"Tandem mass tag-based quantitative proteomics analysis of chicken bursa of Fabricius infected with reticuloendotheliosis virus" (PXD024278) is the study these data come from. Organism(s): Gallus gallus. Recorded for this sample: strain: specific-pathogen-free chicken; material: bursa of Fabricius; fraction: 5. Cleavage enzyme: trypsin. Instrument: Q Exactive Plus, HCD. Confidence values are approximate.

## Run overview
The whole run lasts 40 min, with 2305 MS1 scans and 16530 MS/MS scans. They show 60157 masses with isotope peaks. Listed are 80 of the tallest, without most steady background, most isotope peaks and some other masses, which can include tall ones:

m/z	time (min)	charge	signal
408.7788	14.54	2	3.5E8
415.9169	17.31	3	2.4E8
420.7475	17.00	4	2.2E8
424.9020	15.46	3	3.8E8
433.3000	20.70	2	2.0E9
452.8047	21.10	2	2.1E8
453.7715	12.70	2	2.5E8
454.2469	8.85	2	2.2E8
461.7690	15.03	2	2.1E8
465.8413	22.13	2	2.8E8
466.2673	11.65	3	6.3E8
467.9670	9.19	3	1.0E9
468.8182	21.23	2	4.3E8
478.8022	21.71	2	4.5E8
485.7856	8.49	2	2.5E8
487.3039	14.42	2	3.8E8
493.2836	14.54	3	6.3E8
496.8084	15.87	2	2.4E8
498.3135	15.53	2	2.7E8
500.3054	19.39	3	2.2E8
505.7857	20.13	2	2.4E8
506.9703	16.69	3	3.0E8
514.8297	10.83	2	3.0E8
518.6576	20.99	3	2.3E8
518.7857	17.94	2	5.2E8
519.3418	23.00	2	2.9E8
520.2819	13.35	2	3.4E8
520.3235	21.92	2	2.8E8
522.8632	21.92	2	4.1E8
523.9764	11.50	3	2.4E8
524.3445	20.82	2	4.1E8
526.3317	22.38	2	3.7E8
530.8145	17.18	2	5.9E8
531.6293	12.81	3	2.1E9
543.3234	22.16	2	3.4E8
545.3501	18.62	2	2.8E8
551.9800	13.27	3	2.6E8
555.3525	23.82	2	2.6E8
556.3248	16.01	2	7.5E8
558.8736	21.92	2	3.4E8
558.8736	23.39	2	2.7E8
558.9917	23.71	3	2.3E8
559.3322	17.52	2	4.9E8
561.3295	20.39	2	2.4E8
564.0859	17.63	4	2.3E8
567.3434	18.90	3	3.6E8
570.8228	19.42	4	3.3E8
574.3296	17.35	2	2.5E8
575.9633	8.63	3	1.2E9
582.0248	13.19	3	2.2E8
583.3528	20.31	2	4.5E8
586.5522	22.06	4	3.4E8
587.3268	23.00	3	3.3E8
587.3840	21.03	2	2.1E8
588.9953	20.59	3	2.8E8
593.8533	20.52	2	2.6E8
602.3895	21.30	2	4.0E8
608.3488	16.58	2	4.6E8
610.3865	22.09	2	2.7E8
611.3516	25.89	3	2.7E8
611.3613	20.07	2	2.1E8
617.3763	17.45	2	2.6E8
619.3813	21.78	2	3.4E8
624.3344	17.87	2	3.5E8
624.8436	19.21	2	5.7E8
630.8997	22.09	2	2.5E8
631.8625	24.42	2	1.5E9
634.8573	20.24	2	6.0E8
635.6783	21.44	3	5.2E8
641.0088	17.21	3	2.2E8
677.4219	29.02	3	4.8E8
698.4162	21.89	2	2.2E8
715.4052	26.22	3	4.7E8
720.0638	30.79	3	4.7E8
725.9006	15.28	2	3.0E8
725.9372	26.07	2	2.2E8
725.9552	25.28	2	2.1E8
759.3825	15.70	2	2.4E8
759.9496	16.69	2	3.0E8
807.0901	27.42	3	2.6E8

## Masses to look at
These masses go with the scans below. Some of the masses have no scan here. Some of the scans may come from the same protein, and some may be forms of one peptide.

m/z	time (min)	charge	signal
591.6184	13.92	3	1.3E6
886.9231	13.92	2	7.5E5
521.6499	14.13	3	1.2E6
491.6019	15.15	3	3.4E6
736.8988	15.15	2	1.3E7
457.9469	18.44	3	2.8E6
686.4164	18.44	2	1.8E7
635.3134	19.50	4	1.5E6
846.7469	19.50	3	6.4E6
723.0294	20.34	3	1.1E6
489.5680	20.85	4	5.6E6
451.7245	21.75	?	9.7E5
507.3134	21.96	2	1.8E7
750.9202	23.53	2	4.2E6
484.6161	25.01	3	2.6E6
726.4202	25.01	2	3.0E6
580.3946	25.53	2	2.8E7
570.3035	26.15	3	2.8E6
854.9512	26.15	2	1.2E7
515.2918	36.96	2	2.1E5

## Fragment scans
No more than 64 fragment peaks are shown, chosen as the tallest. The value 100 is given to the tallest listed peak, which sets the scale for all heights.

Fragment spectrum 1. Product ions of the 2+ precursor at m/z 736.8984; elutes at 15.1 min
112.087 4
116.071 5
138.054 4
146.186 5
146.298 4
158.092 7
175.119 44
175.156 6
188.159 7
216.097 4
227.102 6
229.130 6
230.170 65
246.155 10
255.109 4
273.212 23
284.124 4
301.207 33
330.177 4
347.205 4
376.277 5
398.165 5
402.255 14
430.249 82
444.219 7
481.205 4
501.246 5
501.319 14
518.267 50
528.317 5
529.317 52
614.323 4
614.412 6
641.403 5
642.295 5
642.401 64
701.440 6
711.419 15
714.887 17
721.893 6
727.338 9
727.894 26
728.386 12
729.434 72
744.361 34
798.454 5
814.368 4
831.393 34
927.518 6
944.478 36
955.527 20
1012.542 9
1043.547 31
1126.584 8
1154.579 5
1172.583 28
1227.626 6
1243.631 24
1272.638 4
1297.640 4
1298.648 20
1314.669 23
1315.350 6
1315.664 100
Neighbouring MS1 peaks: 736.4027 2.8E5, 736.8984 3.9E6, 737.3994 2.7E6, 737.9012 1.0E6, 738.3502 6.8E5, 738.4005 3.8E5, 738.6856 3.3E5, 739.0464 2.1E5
Suggested sequence: [+229.1629]-AEVLSPEGNTAR [0.99]
Source protein: Ovostatin (OVSTL, A0A8V0ZTX8)
Identified fragments:
112.087 4 imm(R-17)
116.071 5 ?
138.054 4 ?
146.186 5 ?
146.298 4 ?
158.092 7 y1-17
175.119 44 y1
175.156 6 ?
188.159 7 ?
216.097 4 NT internal
227.102 6 PE internal
229.130 6 y2-17
230.170 65 whole tag
246.155 10 y2
255.109 4 ?
273.212 23 a1
284.124 4 PEG internal
301.207 33 b1
330.177 4 y3-17
347.205 4 y3
376.277 5 ?
398.165 5 PEGN internal
402.255 14 a2
430.249 82 b2
444.219 7 y4-17
481.205 4 ?
501.246 5 ?
501.319 14 a3
518.267 50 y5
528.317 5 ?
529.317 52 b3
614.323 4 ?
614.412 6 ?
641.403 5 ?
642.295 5 ?
642.401 64 b4
701.440 6 a5
711.419 15 b5-18
714.887 17 ?
721.893 6 ?
727.338 9 y7-17
727.894 26 parent-18^2
728.386 12 parent-17^2
729.434 72 b5
744.361 34 y7
798.454 5 ?
814.368 4 y8-17
831.393 34 y8
927.518 6 ?
944.478 36 y9
955.527 20 b7
1012.542 9 b8
1043.547 31 y10
1126.584 8 b9
1154.579 5 y11-18
1172.583 28 y11
1227.626 6 ?
1243.631 24 ?
1272.638 4 ?
1297.640 4 ?
1298.648 20 ?
1314.669 23 ?
1315.350 6 ?
1315.664 100 ?

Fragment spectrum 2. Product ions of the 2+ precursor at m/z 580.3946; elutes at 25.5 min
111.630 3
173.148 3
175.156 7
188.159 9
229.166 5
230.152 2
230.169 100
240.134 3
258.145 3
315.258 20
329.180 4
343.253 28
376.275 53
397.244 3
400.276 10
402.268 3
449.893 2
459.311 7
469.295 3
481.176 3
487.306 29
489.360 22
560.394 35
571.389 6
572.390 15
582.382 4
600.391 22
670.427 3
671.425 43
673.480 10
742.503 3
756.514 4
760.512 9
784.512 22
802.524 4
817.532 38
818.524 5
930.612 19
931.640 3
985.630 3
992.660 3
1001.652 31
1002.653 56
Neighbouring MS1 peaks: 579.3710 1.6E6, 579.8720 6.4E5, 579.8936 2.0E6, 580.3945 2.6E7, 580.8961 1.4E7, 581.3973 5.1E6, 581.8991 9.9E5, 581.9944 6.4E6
Suggested sequence: [+229.1629]-LGSIAIK[+229.1629] [0.99]
Source protein: acetyl-CoA C-acetyltransferase (ACAT1, A0A8V0XE68)
Identified fragments:
111.630 3 ?
173.148 3 ?
175.156 7 ?
188.159 9 ?
229.166 5 ?
230.152 2 ?
230.169 100 whole tag
240.134 3 GSI-18 internal
258.145 3 GSI internal
315.258 20 a1
329.180 4 GSIA internal
343.253 28 b1
376.275 53 y1
397.244 3 ?
400.276 10 b2
402.268 3 ?
449.893 2 ?
459.311 7 a3
469.295 3 b3-18
481.176 3 ?
487.306 29 b3
489.360 22 y2
560.394 35 y3
571.389 6 parent-18^2
572.390 15 ?
582.382 4 b4-18
600.391 22 b4
670.427 3 ?
671.425 43 b5
673.480 10 y4
742.503 3 y5-18
756.514 4 a6
760.512 9 y5
784.512 22 b6
802.524 4 ?
817.532 38 y6
818.524 5 ?
930.612 19 ?
931.640 3 ?
985.630 3 ?
992.660 3 ?
1001.652 31 ?
1002.653 56 ?

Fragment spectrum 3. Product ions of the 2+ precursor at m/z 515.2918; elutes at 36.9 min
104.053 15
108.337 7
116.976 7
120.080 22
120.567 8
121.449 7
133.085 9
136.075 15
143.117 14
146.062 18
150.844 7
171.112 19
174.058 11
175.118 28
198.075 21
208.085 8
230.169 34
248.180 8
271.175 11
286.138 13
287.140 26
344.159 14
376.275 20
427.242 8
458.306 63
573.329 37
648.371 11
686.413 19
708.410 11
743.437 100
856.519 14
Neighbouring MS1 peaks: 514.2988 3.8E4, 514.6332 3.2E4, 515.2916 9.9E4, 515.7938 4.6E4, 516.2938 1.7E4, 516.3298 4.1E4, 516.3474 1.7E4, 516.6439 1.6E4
Suggested sequence: [+42.0106]-MLLPLSSAR [0.35]; something else [0.65]
Source protein: Uncharacterized protein (A0A8V0XUI0), if the peptide is right
Identified fragments:
104.053 15 imm(M)
108.337 7 ?
116.976 7 ?
120.080 22 ?
120.567 8 ?
121.449 7 ?
133.085 9 ?
136.075 15 ?
143.117 14 ?
146.062 18 a1
150.844 7 ?
171.112 19 ?
174.058 11 b1
175.118 28 y1
198.075 21 ?
208.085 8 ?
230.169 34 ?
248.180 8 ?
271.175 11 ?
286.138 13 ?
287.140 26 b2
344.159 14 ?
376.275 20 ?
427.242 8 ?
458.306 63 ?
573.329 37 ?
648.371 11 ?
686.413 19 ?
708.410 11 ?
743.437 100 y7
856.519 14 y8

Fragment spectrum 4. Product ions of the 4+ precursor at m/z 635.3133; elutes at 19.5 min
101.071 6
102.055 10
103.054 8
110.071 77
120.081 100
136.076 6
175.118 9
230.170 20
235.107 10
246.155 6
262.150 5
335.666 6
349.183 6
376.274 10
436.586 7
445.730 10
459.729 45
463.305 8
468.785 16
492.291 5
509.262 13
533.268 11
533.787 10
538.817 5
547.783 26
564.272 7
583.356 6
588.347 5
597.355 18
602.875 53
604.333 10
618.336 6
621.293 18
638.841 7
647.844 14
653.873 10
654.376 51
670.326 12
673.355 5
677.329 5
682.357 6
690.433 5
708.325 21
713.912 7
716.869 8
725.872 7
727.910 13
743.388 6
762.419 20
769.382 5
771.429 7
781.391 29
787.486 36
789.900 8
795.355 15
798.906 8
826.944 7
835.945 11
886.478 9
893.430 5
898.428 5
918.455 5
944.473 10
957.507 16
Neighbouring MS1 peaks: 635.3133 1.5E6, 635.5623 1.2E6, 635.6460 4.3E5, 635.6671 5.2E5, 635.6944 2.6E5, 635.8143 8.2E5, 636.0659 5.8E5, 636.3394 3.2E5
Suggested sequence: [+229.1629]-LLEGEDAHLSSSQFSSGSQSSR [0.99]
Source protein: Keratin, type I cytoskeletal 14 (KRT14, P02533, Homo sapiens) (or a close relative), a common contaminant
Identified fragments:
101.071 6 imm(Q)
102.055 10 imm(E)
103.054 8 ?
110.071 77 imm(H)
120.081 100 imm(F)
136.076 6 ?
175.118 9 y1
230.170 20 whole tag
235.107 10 ?
246.155 6 ?
262.150 5 y2
335.666 6 ?
349.183 6 y3
376.274 10 ?
436.586 7 ?
445.730 10 ?
459.729 45 ?
463.305 8 ?
468.785 16 ?
492.291 5 ?
509.262 13 ?
533.268 11 ?
533.787 10 ?
538.817 5 ?
547.783 26 b8^2
564.272 7 y5
583.356 6 ?
588.347 5 ?
597.355 18 ?
602.875 53 ?
604.333 10 b9^2
618.336 6 ?
621.293 18 y6
638.841 7 b10-18^2
647.844 14 b10^2
653.873 10 ?
654.376 51 ?
670.326 12 ?
673.355 5 ?
677.329 5 ?
682.357 6 b11-18^2
690.433 5 ?
708.325 21 y7
713.912 7 ?
716.869 8 ?
725.872 7 b12-18^2
727.910 13 ?
743.388 6 ?
762.419 20 ?
769.382 5 ?
771.429 7 ?
781.391 29 ?
787.486 36 ?
789.900 8 b13-18^2
795.355 15 y8
798.906 8 b13^2
826.944 7 ?
835.945 11 ?
886.478 9 b6
893.430 5 ?
898.428 5 ?
918.455 5 ?
944.473 10 ?
957.507 16 b7

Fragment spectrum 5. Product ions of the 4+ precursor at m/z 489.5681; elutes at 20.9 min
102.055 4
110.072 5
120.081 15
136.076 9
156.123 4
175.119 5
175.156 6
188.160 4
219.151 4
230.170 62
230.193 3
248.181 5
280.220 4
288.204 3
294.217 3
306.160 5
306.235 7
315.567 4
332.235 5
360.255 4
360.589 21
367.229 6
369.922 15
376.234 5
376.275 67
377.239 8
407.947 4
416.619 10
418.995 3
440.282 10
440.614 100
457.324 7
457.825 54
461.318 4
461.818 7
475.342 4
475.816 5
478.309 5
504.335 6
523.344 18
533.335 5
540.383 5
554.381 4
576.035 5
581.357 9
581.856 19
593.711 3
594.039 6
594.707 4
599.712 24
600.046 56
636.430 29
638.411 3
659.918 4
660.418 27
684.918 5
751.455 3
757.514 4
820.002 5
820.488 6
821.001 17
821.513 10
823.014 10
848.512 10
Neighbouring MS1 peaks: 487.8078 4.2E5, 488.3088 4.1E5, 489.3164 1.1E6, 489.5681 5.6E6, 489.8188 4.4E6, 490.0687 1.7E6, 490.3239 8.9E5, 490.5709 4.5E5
Suggested sequence: [+229.1629]-K[+229.1629]K[+229.1629]YPDLFK[+229.1629] [0.99]
Source protein: Cysteine rich with EGF like domains 2 (CRELD2, A0A8V0Y1R9)
Identified fragments:
102.055 4 ?
110.072 5 ?
120.081 15 imm(F)
136.076 9 imm(Y)
156.123 4 ?
175.119 5 ?
175.156 6 ?
188.160 4 ?
219.151 4 ?
230.170 62 whole tag
230.193 3 ?
248.181 5 ?
280.220 4 ?
288.204 3 ?
294.217 3 b1^2
306.160 5 ?
306.235 7 ?
315.567 4 b2^3
332.235 5 ?
360.255 4 ?
360.589 21 ?
367.229 6 y4-18^2
369.922 15 b3^3
376.234 5 y4^2
376.275 67 y1
377.239 8 ?
407.947 4 ?
416.619 10 ?
418.995 3 ?
440.282 10 ?
440.614 100 b5^3
457.324 7 ?
457.825 54 ?
461.318 4 ?
461.818 7 ?
475.342 4 ?
475.816 5 ?
478.309 5 b6^3
504.335 6 ?
523.344 18 y2
533.335 5 ?
540.383 5 ?
554.381 4 b3^2
576.035 5 ?
581.357 9 ?
581.856 19 ?
593.711 3 ?
594.039 6 ?
594.707 4 ?
599.712 24 ?
600.046 56 ?
636.430 29 y3
638.411 3 ?
659.918 4 ?
660.418 27 b5^2
684.918 5 y7^2
751.455 3 y4
757.514 4 ?
820.002 5 ?
820.488 6 ?
821.001 17 ?
821.513 10 ?
823.014 10 ?
848.512 10 y5

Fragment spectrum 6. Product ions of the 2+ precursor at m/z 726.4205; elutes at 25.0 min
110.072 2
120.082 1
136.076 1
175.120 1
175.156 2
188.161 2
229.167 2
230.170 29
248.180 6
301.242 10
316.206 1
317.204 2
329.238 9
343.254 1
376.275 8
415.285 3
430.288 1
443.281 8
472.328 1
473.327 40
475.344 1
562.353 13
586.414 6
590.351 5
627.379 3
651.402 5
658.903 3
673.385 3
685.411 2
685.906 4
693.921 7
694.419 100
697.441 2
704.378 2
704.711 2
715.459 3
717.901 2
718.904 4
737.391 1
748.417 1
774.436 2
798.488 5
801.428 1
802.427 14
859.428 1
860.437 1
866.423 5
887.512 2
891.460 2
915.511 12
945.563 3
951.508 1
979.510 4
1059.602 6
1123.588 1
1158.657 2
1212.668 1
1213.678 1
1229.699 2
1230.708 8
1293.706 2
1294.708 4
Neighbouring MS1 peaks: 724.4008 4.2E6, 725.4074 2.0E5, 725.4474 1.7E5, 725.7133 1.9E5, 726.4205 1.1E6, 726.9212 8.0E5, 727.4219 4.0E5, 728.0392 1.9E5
Suggested sequence: [+229.1629]-VNFM[+15.9949]EIPK[+229.1629] [0.99]
Source protein: Ovostatin (OVSTL, A0A8V0ZTX8)
Identified fragments:
110.072 2 ?
120.082 1 imm(F)
136.076 1 ?
175.120 1 ?
175.156 2 ?
188.161 2 ?
229.167 2 ?
230.170 29 whole tag
248.180 6 ?
301.242 10 a1
316.206 1 ?
317.204 2 ?
329.238 9 b1
343.254 1 ?
376.275 8 y1
415.285 3 a2
430.288 1 ?
443.281 8 b2
472.328 1 ?
473.327 40 y2
475.344 1 ?
562.353 13 a3
586.414 6 y3
590.351 5 b3
627.379 3 ?
651.402 5 ?
658.903 3 ?
673.385 3 b4-64
685.411 2 ?
685.906 4 ?
693.921 7 ?
694.419 100 parent-64^2
697.441 2 y4-18
704.378 2 ?
704.711 2 ?
715.459 3 y4
717.901 2 parent-17^2
718.904 4 ?
737.391 1 b4
748.417 1 ?
774.436 2 ?
798.488 5 y5-64
801.428 1 ?
802.427 14 b5-64
859.428 1 ?
860.437 1 ?
866.423 5 b5
887.512 2 ?
891.460 2 ?
915.511 12 b6-64
945.563 3 y6-64
951.508 1 ?
979.510 4 b6
1059.602 6 y7-64
1123.588 1 y7
1158.657 2 ?
1212.668 1 ?
1213.678 1 ?
1229.699 2 ?
1230.708 8 ?
1293.706 2 ?
1294.708 4 ?

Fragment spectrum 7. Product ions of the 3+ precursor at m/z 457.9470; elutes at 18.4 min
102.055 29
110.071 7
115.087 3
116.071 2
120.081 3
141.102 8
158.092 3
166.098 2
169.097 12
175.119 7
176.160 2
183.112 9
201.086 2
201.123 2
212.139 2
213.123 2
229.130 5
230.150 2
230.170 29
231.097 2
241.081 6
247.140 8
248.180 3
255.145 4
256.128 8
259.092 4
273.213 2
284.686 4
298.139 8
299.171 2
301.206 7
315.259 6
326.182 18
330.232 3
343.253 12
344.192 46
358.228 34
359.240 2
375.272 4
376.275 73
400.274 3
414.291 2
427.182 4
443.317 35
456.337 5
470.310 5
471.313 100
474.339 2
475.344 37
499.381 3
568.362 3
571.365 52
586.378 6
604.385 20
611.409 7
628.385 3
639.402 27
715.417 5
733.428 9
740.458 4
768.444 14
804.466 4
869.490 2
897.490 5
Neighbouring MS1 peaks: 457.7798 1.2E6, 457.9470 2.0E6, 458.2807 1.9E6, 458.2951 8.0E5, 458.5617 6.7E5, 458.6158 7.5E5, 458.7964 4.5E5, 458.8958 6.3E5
Suggested sequence: [+229.1629]-AGIPAEEVK[+229.1629] [0.99]
Source protein: acetyl-CoA C-acetyltransferase (ACAT1, A0A8V0XE68)
Identified fragments:
102.055 29 imm(E)
110.071 7 ?
115.087 3 ?
116.071 2 ?
120.081 3 ?
141.102 8 PA-28 internal
158.092 3 ?
166.098 2 ?
169.097 12 PA internal
175.119 7 ?
176.160 2 ?
183.112 9 ?
201.086 2 AE internal
201.123 2 ?
212.139 2 ?
213.123 2 ?
229.130 5 ?
230.150 2 ?
230.170 29 whole tag
231.097 2 EE-28 internal
241.081 6 EE-18 internal
247.140 8 ?
248.180 3 ?
255.145 4 ?
256.128 8 ?
259.092 4 EE internal
273.213 2 a1
284.686 4 ?
298.139 8 PAE internal
299.171 2 ?
301.206 7 b1
315.259 6 ?
326.182 18 ?
330.232 3 a2
343.253 12 ?
344.192 46 ?
358.228 34 b2
359.240 2 ?
375.272 4 ?
376.275 73 y1
400.274 3 ?
414.291 2 ?
427.182 4 PAEE internal
443.317 35 a3
456.337 5 ?
470.310 5 ?
471.313 100 b3
474.339 2 ?
475.344 37 y2
499.381 3 ?
568.362 3 b4
571.365 52 ?
586.378 6 y3-18
604.385 20 y3
611.409 7 a5
628.385 3 ?
639.402 27 b5
715.417 5 y4-18
733.428 9 y4
740.458 4 ?
768.444 14 b6
804.466 4 y5
869.490 2 a7
897.490 5 b7

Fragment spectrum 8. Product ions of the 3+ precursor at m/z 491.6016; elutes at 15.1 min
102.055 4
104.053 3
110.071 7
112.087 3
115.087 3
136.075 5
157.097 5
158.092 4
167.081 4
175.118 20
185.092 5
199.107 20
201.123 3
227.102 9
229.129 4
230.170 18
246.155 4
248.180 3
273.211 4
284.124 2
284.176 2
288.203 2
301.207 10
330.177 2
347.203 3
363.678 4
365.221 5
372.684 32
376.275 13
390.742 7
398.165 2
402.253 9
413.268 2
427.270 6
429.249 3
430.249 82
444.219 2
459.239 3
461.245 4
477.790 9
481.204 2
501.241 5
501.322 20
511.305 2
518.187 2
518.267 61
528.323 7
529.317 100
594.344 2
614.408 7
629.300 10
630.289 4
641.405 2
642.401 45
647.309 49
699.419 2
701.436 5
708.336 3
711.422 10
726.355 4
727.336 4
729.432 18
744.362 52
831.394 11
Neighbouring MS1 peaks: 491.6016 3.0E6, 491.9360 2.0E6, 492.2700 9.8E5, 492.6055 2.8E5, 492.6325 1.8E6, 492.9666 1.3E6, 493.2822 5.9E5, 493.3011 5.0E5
Same neutral mass as scan 1, at another charge and at about the same time. Shared peaks include that scan's b4, b5, y1, y2, y3, y5, y7 and y8.
Suggested sequence: [+229.1629]-AEVLSPEGNTAR [0.99]
Source protein: Ovostatin (OVSTL, A0A8V0ZTX8)
Identified fragments:
102.055 4 imm(E)
104.053 3 ?
110.071 7 ?
112.087 3 imm(R-17)
115.087 3 ?
136.075 5 ?
157.097 5 SP-28 internal
158.092 4 y1-17
167.081 4 SP-18 internal
175.118 20 y1
185.092 5 SP internal
199.107 20 PE-28 internal
201.123 3 LS internal
227.102 9 PE internal
229.129 4 y2-17
230.170 18 whole tag
246.155 4 y2
248.180 3 ?
273.211 4 a1
284.124 2 PEG internal
284.176 2 ?
288.203 2 ?
301.207 10 b1
330.177 2 y3-17
347.203 3 y3
363.678 4 y7-18^2
365.221 5 ?
372.684 32 y7^2
376.275 13 ?
390.742 7 ?
398.165 2 PEGN internal
402.253 9 a2
413.268 2 ?
427.270 6 ?
429.249 3 ?
430.249 82 b2
444.219 2 y4-17
459.239 3 ?
461.245 4 y4
477.790 9 ?
481.204 2 ?
501.241 5 y5-17
501.322 20 a3
511.305 2 b3-18
518.187 2 ?
518.267 61 y5
528.323 7 ?
529.317 100 b3
594.344 2 ?
614.408 7 a4
629.300 10 y6-18
630.289 4 y6-17
641.405 2 ?
642.401 45 b4
647.309 49 y6
699.419 2 ?
701.436 5 a5
708.336 3 ?
711.422 10 b5-18
726.355 4 y7-18
727.336 4 y7-17
729.432 18 b5
744.362 52 y7
831.394 11 y8

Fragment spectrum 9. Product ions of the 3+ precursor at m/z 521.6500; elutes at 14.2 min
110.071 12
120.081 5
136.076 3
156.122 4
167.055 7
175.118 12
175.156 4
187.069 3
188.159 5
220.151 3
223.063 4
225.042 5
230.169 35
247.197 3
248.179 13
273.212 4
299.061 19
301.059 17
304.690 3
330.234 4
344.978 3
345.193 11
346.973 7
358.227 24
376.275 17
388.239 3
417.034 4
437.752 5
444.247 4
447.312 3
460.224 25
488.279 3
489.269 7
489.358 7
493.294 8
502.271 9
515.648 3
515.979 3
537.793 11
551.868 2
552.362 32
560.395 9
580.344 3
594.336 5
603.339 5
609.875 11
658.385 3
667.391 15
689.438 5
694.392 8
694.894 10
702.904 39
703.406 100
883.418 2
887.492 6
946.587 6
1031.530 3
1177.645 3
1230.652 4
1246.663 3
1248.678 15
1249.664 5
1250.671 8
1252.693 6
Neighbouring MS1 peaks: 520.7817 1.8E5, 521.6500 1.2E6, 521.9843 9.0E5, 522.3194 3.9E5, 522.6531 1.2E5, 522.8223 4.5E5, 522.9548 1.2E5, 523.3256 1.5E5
Suggested sequence: [+229.1629]-DDGK[+229.1629]EALK[+229.1629] [0.99]
Source protein: Wiskott-Aldrich syndrome protein family member (WASF2, H9L0D7)
Identified fragments:
110.071 12 ?
120.081 5 ?
136.076 3 ?
156.122 4 ?
167.055 7 ?
175.118 12 ?
175.156 4 ?
187.069 3 ?
188.159 5 ?
220.151 3 ?
223.063 4 ?
225.042 5 ?
230.169 35 whole tag
247.197 3 ?
248.179 13 ?
273.212 4 ?
299.061 19 ?
301.059 17 ?
304.690 3 ?
330.234 4 ?
344.978 3 ?
345.193 11 b1
346.973 7 ?
358.227 24 ?
376.275 17 y1
388.239 3 ?
417.034 4 ?
437.752 5 b4^2
444.247 4 ?
447.312 3 ?
460.224 25 b2
488.279 3 ?
489.269 7 ?
489.358 7 y2
493.294 8 ?
502.271 9 b5^2
515.648 3 parent-18^3
515.979 3 parent-18^3 isotope
537.793 11 b6^2
551.868 2 ?
552.362 32 y6^2
560.395 9 y3
580.344 3 ?
594.336 5 b7^2
603.339 5 ?
609.875 11 y7^2
658.385 3 ?
667.391 15 ?
689.438 5 y4
694.392 8 ?
694.894 10 ?
702.904 39 ?
703.406 100 ?
883.418 2 ?
887.492 6 ?
946.587 6 ?
1031.530 3 ?
1177.645 3 ?
1230.652 4 ?
1246.663 3 ?
1248.678 15 ?
1249.664 5 ?
1250.671 8 ?
1252.693 6 ?

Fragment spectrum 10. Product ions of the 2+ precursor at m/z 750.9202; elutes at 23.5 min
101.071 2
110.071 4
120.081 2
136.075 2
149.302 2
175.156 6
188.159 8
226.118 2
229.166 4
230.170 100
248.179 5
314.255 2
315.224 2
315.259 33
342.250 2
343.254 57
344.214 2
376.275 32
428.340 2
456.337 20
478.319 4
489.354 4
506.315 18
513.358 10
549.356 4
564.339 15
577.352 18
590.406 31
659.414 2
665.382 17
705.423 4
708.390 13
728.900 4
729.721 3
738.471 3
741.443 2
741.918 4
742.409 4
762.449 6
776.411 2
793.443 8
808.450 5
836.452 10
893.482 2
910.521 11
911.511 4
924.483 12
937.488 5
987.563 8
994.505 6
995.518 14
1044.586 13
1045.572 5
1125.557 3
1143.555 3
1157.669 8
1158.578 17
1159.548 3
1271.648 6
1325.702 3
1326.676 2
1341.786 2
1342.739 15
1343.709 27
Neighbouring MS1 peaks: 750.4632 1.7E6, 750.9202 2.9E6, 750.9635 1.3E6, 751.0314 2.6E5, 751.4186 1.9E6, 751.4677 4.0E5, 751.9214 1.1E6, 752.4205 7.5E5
Suggested sequence: [+229.1629]-LYAMQTGMK[+229.1629] [0.99]
Source protein: Vacuolar protein sorting-associated protein VTA1 homolog (VTA1, A0A1L1RRM0)
Identified fragments:
101.071 2 imm(Q)
110.071 4 ?
120.081 2 ?
136.075 2 imm(Y)
149.302 2 ?
175.156 6 ?
188.159 8 ?
226.118 2 ?
229.166 4 ?
230.170 100 whole tag
248.179 5 ?
314.255 2 ?
315.224 2 ?
315.259 33 a1
342.250 2 ?
343.254 57 b1
344.214 2 ?
376.275 32 y1
428.340 2 ?
456.337 20 ?
478.319 4 a2
489.354 4 ?
506.315 18 b2
513.358 10 ?
549.356 4 a3
564.339 15 y3
577.352 18 b3
590.406 31 ?
659.414 2 ?
665.382 17 y4
705.423 4 ?
708.390 13 b4
728.900 4 ?
729.721 3 ?
738.471 3 ?
741.443 2 ?
741.918 4 parent-18^2
742.409 4 parent-17^2
762.449 6 ?
776.411 2 y5-17
793.443 8 y5
808.450 5 a5
836.452 10 b5
893.482 2 ?
910.521 11 ?
911.511 4 ?
924.483 12 y6
937.488 5 b6
987.563 8 ?
994.505 6 ?
995.518 14 y7
1044.586 13 ?
1045.572 5 ?
1125.557 3 b8
1143.555 3 ?
1157.669 8 ?
1158.578 17 y8
1159.548 3 ?
1271.648 6 ?
1325.702 3 ?
1326.676 2 ?
1341.786 2 ?
1342.739 15 ?
1343.709 27 ?

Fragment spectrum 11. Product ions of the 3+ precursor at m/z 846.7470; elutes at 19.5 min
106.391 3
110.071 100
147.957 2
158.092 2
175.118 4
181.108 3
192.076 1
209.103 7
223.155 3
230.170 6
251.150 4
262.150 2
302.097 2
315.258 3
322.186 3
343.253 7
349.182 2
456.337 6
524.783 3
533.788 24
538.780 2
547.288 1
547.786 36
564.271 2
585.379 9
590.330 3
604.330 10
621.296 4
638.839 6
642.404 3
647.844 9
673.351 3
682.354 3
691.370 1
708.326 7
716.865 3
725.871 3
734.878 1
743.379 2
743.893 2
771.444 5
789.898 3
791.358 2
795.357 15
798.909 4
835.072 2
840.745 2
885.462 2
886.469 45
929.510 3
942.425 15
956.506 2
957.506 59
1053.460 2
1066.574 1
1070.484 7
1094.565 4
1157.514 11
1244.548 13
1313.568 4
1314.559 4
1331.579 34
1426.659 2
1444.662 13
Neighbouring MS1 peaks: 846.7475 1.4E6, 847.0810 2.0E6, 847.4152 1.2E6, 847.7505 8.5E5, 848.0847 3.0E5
The same neutral mass as scan 4, in a different charge state and at about the same time. The peaks in common include scan 4's b13^2, y1, y2, y3, y5, y6, y7 and y8.
Suggested sequence: [+229.1629]-LLEGEDAHLSSSQFSSGSQSSR [0.99]
Source protein: Keratin, type I cytoskeletal 14 (KRT14, P02533, Homo sapiens) (or a close relative), a common contaminant
Identified fragments:
106.391 3 ?
110.071 100 imm(H)
147.957 2 ?
158.092 2 y1-17
175.118 4 y1
181.108 3 AH-28 internal
192.076 1 ?
209.103 7 AH internal
223.155 3 HL-28 internal
230.170 6 whole tag
251.150 4 HL internal
262.150 2 y2
302.097 2 GED internal
315.258 3 a1
322.186 3 AHL internal
343.253 7 b1
349.182 2 y3
456.337 6 b2
524.783 3 ?
533.788 24 ?
538.780 2 b8-18^2
547.288 1 ?
547.786 36 b8^2
564.271 2 y5
585.379 9 b3
590.330 3 ?
604.330 10 b9^2
621.296 4 y6
638.839 6 b10-18^2
642.404 3 b4
647.844 9 b10^2
673.351 3 ?
682.354 3 b11-18^2
691.370 1 ?
708.326 7 y7
716.865 3 ?
725.871 3 b12-18^2
734.878 1 b12^2
743.379 2 ?
743.893 2 ?
771.444 5 b5
789.898 3 b13-18^2
791.358 2 y15^2
795.357 15 y8
798.909 4 b13^2
835.072 2 ?
840.745 2 parent-18^3
885.462 2 ?
886.469 45 b6
929.510 3 a7
942.425 15 y9
956.506 2 ?
957.506 59 b7
1053.460 2 y10-17
1066.574 1 a8
1070.484 7 y10
1094.565 4 b8
1157.514 11 y11
1244.548 13 y12
1313.568 4 y13-18
1314.559 4 y13-17
1331.579 34 y13
1426.659 2 y14-18
1444.662 13 y14

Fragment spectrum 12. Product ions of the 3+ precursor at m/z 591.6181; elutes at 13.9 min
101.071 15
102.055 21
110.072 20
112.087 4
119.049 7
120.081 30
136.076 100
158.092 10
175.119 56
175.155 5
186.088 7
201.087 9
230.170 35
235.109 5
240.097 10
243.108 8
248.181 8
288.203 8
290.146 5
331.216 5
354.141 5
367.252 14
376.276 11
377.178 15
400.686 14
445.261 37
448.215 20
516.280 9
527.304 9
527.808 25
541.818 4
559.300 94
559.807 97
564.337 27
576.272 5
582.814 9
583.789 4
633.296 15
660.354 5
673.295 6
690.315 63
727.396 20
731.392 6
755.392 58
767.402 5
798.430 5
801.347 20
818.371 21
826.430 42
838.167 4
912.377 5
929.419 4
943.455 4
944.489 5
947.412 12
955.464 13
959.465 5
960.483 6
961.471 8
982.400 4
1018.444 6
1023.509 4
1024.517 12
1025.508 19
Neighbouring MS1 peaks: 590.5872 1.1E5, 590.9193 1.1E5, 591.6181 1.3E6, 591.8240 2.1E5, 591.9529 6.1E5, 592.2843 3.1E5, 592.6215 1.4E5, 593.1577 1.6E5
Suggested sequence: [+229.1629]-TNFYAEQGGQASDR [0.99]
Source protein: Alanine--tRNA ligase (AARS2, A0A8V0Z700)
Identified fragments:
101.071 15 imm(Q)
102.055 21 imm(E)
110.072 20 ?
112.087 4 imm(R-17)
119.049 7 ?
120.081 30 imm(F)
136.076 100 imm(Y)
158.092 10 y1-17
175.119 56 y1
175.155 5 ?
186.088 7 QG internal
201.087 9 AE internal
230.170 35 whole tag
235.109 5 YA internal
240.097 10 ?
243.108 8 QGG internal
248.181 8 ?
288.203 8 ?
290.146 5 y2
331.216 5 b1
354.141 5 ?
367.252 14 ?
376.276 11 ?
377.178 15 y3
400.686 14 y8-18^2
445.261 37 b2
448.215 20 y4
516.280 9 ?
527.304 9 ?
527.808 25 ?
541.818 4 ?
559.300 94 ?
559.807 97 ?
564.337 27 a3
576.272 5 y5
582.814 9 ?
583.789 4 ?
633.296 15 y6
660.354 5 ?
673.295 6 y7-17
690.315 63 y7
727.396 20 a4
731.392 6 ?
755.392 58 b4
767.402 5 ?
798.430 5 a5
801.347 20 y8-17
818.371 21 y8
826.430 42 b5
838.167 4 ?
912.377 5 ?
929.419 4 ?
943.455 4 ?
944.489 5 ?
947.412 12 y9
955.464 13 b6
959.465 5 ?
960.483 6 ?
961.471 8 ?
982.400 4 ?
1018.444 6 y10
1023.509 4 ?
1024.517 12 ?
1025.508 19 ?

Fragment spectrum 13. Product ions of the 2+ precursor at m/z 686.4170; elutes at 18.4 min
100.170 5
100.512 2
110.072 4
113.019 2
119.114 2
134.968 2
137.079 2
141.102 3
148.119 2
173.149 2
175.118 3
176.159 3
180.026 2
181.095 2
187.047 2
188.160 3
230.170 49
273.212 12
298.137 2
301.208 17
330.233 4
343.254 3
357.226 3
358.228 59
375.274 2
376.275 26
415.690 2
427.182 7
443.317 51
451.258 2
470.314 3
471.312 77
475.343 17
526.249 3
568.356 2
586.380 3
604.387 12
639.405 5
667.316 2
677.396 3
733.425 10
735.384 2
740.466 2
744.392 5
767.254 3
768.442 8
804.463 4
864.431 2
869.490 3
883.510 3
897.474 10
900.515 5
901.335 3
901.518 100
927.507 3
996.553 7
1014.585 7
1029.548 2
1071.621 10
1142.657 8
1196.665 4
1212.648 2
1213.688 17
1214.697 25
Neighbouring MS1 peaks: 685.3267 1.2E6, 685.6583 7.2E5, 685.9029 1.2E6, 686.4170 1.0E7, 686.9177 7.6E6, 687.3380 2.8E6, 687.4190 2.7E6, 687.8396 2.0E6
Same neutral mass as scan 7, at another charge and at about the same time. The peaks in common include that scan's b5, b6, b7, y1, y2, y3, y4 and y5.
Suggested sequence: [+229.1629]-AGIPAEEVK[+229.1629] [0.99]
Source protein: acetyl-CoA C-acetyltransferase (ACAT1, A0A8V0XE68)
Identified fragments:
100.170 5 ?
100.512 2 ?
110.072 4 ?
113.019 2 ?
119.114 2 ?
134.968 2 ?
137.079 2 ?
141.102 3 ?
148.119 2 ?
173.149 2 ?
175.118 3 ?
176.159 3 ?
180.026 2 ?
181.095 2 ?
187.047 2 ?
188.160 3 ?
230.170 49 whole tag
273.212 12 a1
298.137 2 PAE internal
301.208 17 b1
330.233 4 a2
343.254 3 ?
357.226 3 ?
358.228 59 b2
375.274 2 ?
376.275 26 y1
415.690 2 ?
427.182 7 PAEE internal
443.317 51 a3
451.258 2 y6^2
470.314 3 ?
471.312 77 b3
475.343 17 y2
526.249 3 PAEEV internal
568.356 2 b4
586.380 3 y3-18
604.387 12 y3
639.405 5 b5
667.316 2 ?
677.396 3 ?
733.425 10 y4
735.384 2 ?
740.466 2 ?
744.392 5 ?
767.254 3 ?
768.442 8 b6
804.463 4 y5
864.431 2 ?
869.490 3 a7
883.510 3 y6-18
897.474 10 b7
900.515 5 ?
901.335 3 ?
901.518 100 y6
927.507 3 ?
996.553 7 b8
1014.585 7 y7
1029.548 2 ?
1071.621 10 y8
1142.657 8 ?
1196.665 4 ?
1212.648 2 ?
1213.688 17 ?
1214.697 25 ?

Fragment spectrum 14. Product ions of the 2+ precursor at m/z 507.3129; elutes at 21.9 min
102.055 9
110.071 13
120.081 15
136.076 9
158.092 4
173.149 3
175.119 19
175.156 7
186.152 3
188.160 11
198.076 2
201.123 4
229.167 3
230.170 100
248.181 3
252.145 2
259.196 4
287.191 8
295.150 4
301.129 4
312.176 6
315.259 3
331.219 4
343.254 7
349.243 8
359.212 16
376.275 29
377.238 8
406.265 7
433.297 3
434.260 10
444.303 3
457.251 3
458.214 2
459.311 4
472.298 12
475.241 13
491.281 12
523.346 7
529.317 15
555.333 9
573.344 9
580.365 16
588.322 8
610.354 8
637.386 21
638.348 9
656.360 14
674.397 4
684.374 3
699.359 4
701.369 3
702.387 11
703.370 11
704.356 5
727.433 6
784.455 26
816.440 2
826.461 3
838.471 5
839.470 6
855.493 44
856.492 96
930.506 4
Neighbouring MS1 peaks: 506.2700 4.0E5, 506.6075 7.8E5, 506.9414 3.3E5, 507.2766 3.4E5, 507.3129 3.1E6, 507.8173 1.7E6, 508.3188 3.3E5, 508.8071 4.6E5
Suggested sequence: no peptide assigned

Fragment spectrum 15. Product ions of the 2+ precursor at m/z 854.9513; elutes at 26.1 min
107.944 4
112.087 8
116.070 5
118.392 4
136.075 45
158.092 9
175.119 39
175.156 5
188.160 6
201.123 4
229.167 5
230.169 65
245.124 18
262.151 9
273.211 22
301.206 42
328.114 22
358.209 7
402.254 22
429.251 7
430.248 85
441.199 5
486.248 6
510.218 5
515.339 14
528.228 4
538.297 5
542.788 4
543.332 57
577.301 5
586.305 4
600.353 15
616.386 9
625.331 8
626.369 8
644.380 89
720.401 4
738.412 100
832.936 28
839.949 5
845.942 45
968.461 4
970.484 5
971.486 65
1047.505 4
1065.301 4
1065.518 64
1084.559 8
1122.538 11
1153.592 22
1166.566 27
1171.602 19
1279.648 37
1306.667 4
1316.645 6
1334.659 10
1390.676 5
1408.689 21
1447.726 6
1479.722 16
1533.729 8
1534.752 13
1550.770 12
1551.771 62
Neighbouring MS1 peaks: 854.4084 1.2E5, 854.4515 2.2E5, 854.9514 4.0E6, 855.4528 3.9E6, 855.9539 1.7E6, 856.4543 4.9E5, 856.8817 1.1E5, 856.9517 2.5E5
Suggested sequence: [+229.1629]-AELTPDDLSYISR [0.99]
Source protein: Ovostatin (OVSTL, A0A8V0ZTX8)
Identified fragments:
107.944 4 ?
112.087 8 imm(R-17)
116.070 5 ?
118.392 4 ?
136.075 45 imm(Y)
158.092 9 y1-17
175.119 39 y1
175.156 5 ?
188.160 6 ?
201.123 4 LS internal
229.167 5 ?
230.169 65 whole tag
245.124 18 y2-17
262.151 9 y2
273.211 22 a1
301.206 42 b1
328.114 22 PDD internal
358.209 7 y3-17
402.254 22 a2
429.251 7 ?
430.248 85 b2
441.199 5 PDDL internal
486.248 6 ?
510.218 5 ?
515.339 14 a3
528.228 4 PDDLS internal
538.297 5 y4
542.788 4 ?
543.332 57 b3
577.301 5 ?
586.305 4 ?
600.353 15 ?
616.386 9 a4
625.331 8 y5
626.369 8 b4-18
644.380 89 b4
720.401 4 y6-18
738.412 100 y6
832.936 28 ?
839.949 5 ?
845.942 45 parent-18^2
968.461 4 y8
970.484 5 ?
971.486 65 b7
1047.505 4 y9-18
1065.301 4 ?
1065.518 64 y9
1084.559 8 b8
1122.538 11 ?
1153.592 22 b9-18
1166.566 27 y10
1171.602 19 b9
1279.648 37 y11
1306.667 4 a10
1316.645 6 b10-18
1334.659 10 b10
1390.676 5 y12-18
1408.689 21 y12
1447.726 6 ?
1479.722 16 ?
1533.729 8 ?
1534.752 13 ?
1550.770 12 ?
1551.771 62 ?

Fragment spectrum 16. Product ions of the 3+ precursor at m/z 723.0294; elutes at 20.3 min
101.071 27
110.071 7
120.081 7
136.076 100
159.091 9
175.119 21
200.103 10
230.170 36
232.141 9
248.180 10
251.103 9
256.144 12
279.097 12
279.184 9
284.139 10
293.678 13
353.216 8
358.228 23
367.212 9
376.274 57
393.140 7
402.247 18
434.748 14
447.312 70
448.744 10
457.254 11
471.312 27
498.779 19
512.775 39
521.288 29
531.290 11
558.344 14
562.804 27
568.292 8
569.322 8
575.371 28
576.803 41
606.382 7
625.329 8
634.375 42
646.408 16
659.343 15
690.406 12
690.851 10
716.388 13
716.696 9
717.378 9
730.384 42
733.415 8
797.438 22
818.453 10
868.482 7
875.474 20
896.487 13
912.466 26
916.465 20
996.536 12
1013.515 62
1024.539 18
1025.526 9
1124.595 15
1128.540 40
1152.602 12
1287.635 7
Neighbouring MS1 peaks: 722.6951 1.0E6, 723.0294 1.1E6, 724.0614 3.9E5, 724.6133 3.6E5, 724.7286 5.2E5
Suggested sequence: [+229.1629]-QLYYDTDYGGDAQAK[+229.1629] as its M+1 isotope [0.99]
Source protein: UTP3 small subunit processome component (UTP3, A0A3Q2U489)
Identified fragments:
101.071 27 imm(Q)
110.071 7 ?
120.081 7 ?
136.076 100 imm(Y)
159.091 9 ?
175.119 21 ?
200.103 10 AQ internal
230.170 36 whole tag
232.141 9 ?
248.180 10 ?
251.103 9 YD-28 internal
256.144 12 ?
279.097 12 YD internal
279.184 9 ?
284.139 10 ?
293.678 13 ?
353.216 8 ?
358.228 23 b1
367.212 9 ?
376.274 57 y1
393.140 7 DYGG internal
402.247 18 ?
434.748 14 ?
447.312 70 y2
448.744 10 ?
457.254 11 ?
471.312 27 b2
498.779 19 ?
512.775 39 ?
521.288 29 ?
531.290 11 ?
558.344 14 y3-17
562.804 27 ?
568.292 8 ?
569.322 8 ?
575.371 28 y3
576.803 41 ?
606.382 7 a3
625.329 8 ?
634.375 42 b3
646.408 16 y4
659.343 15 ?
690.406 12 ?
690.851 10 ?
716.388 13 ?
716.696 9 parent-18^3
717.378 9 ?
730.384 42 ?
733.415 8 ?
797.438 22 b4
818.453 10 y6
868.482 7 ?
875.474 20 y7
896.487 13 ?
912.466 26 b5
916.465 20 ?
996.536 12 ?
1013.515 62 b6
1024.539 18 ?
1025.526 9 ?
1124.595 15 ?
1128.540 40 b7
1152.602 12 ?
1287.635 7 ?

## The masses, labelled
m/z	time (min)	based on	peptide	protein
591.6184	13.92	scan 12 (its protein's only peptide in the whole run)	[+229.1629]-TNFYAEQGGQASDR	AARS2 (rests on one peptide)
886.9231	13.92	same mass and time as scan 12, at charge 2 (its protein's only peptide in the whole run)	[+229.1629]-TNFYAEQGGQASDR	AARS2 (rests on one peptide)
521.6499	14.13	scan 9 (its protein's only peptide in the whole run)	[+229.1629]-DDGK[+229.1629]EALK[+229.1629]	WASF2 (rests on one peptide)
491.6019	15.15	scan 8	[+229.1629]-AEVLSPEGNTAR	OVSTL
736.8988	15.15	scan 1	[+229.1629]-AEVLSPEGNTAR	OVSTL
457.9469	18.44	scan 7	[+229.1629]-AGIPAEEVK[+229.1629]	ACAT1
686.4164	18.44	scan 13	[+229.1629]-AGIPAEEVK[+229.1629]	ACAT1
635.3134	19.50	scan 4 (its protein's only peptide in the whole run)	[+229.1629]-LLEGEDAHLSSSQFSSGSQSSR	KRT14 of Homo sapiens (or a close relative), a contaminant (rests on one peptide)
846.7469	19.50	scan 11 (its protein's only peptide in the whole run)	[+229.1629]-LLEGEDAHLSSSQFSSGSQSSR	KRT14 of Homo sapiens (or a close relative), a contaminant (rests on one peptide)
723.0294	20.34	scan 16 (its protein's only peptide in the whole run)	[+229.1629]-QLYYDTDYGGDAQAK[+229.1629] as its M+1 isotope	UTP3 (rests on one peptide)
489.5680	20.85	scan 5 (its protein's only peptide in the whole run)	[+229.1629]-K[+229.1629]K[+229.1629]YPDLFK[+229.1629]	CRELD2 (rests on one peptide)
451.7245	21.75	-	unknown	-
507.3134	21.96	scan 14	unknown	-
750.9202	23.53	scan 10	[+229.1629]-LYAMQTGMK[+229.1629]	VTA1
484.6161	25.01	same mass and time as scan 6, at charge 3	[+229.1629]-VNFM[+15.9949]EIPK[+229.1629]	OVSTL
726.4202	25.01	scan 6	[+229.1629]-VNFM[+15.9949]EIPK[+229.1629]	OVSTL
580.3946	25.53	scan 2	[+229.1629]-LGSIAIK[+229.1629]	ACAT1
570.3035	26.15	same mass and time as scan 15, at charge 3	[+229.1629]-AELTPDDLSYISR	OVSTL
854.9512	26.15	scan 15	[+229.1629]-AELTPDDLSYISR	OVSTL
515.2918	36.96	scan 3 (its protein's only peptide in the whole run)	[+42.0106]-MLLPLSSAR (only a guess)	Uncharacterized protein (A0A8V0XUI0), if the peptide is right (rests on one peptide)

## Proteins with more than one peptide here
- Scans 1, 6, 8 and 15: 3 peptides of Ovostatin (OVSTL, A0A8V0ZTX8). These scans cover residues 865-876, 1242-1254 and 1300-1307 of its 1492 residues.
- Scans 2, 7 and 13: 2 peptides of acetyl-CoA C-acetyltransferase (ACAT1, A0A8V0XE68). These scans cover residues 61-67 and 73-81 of its 421 residues.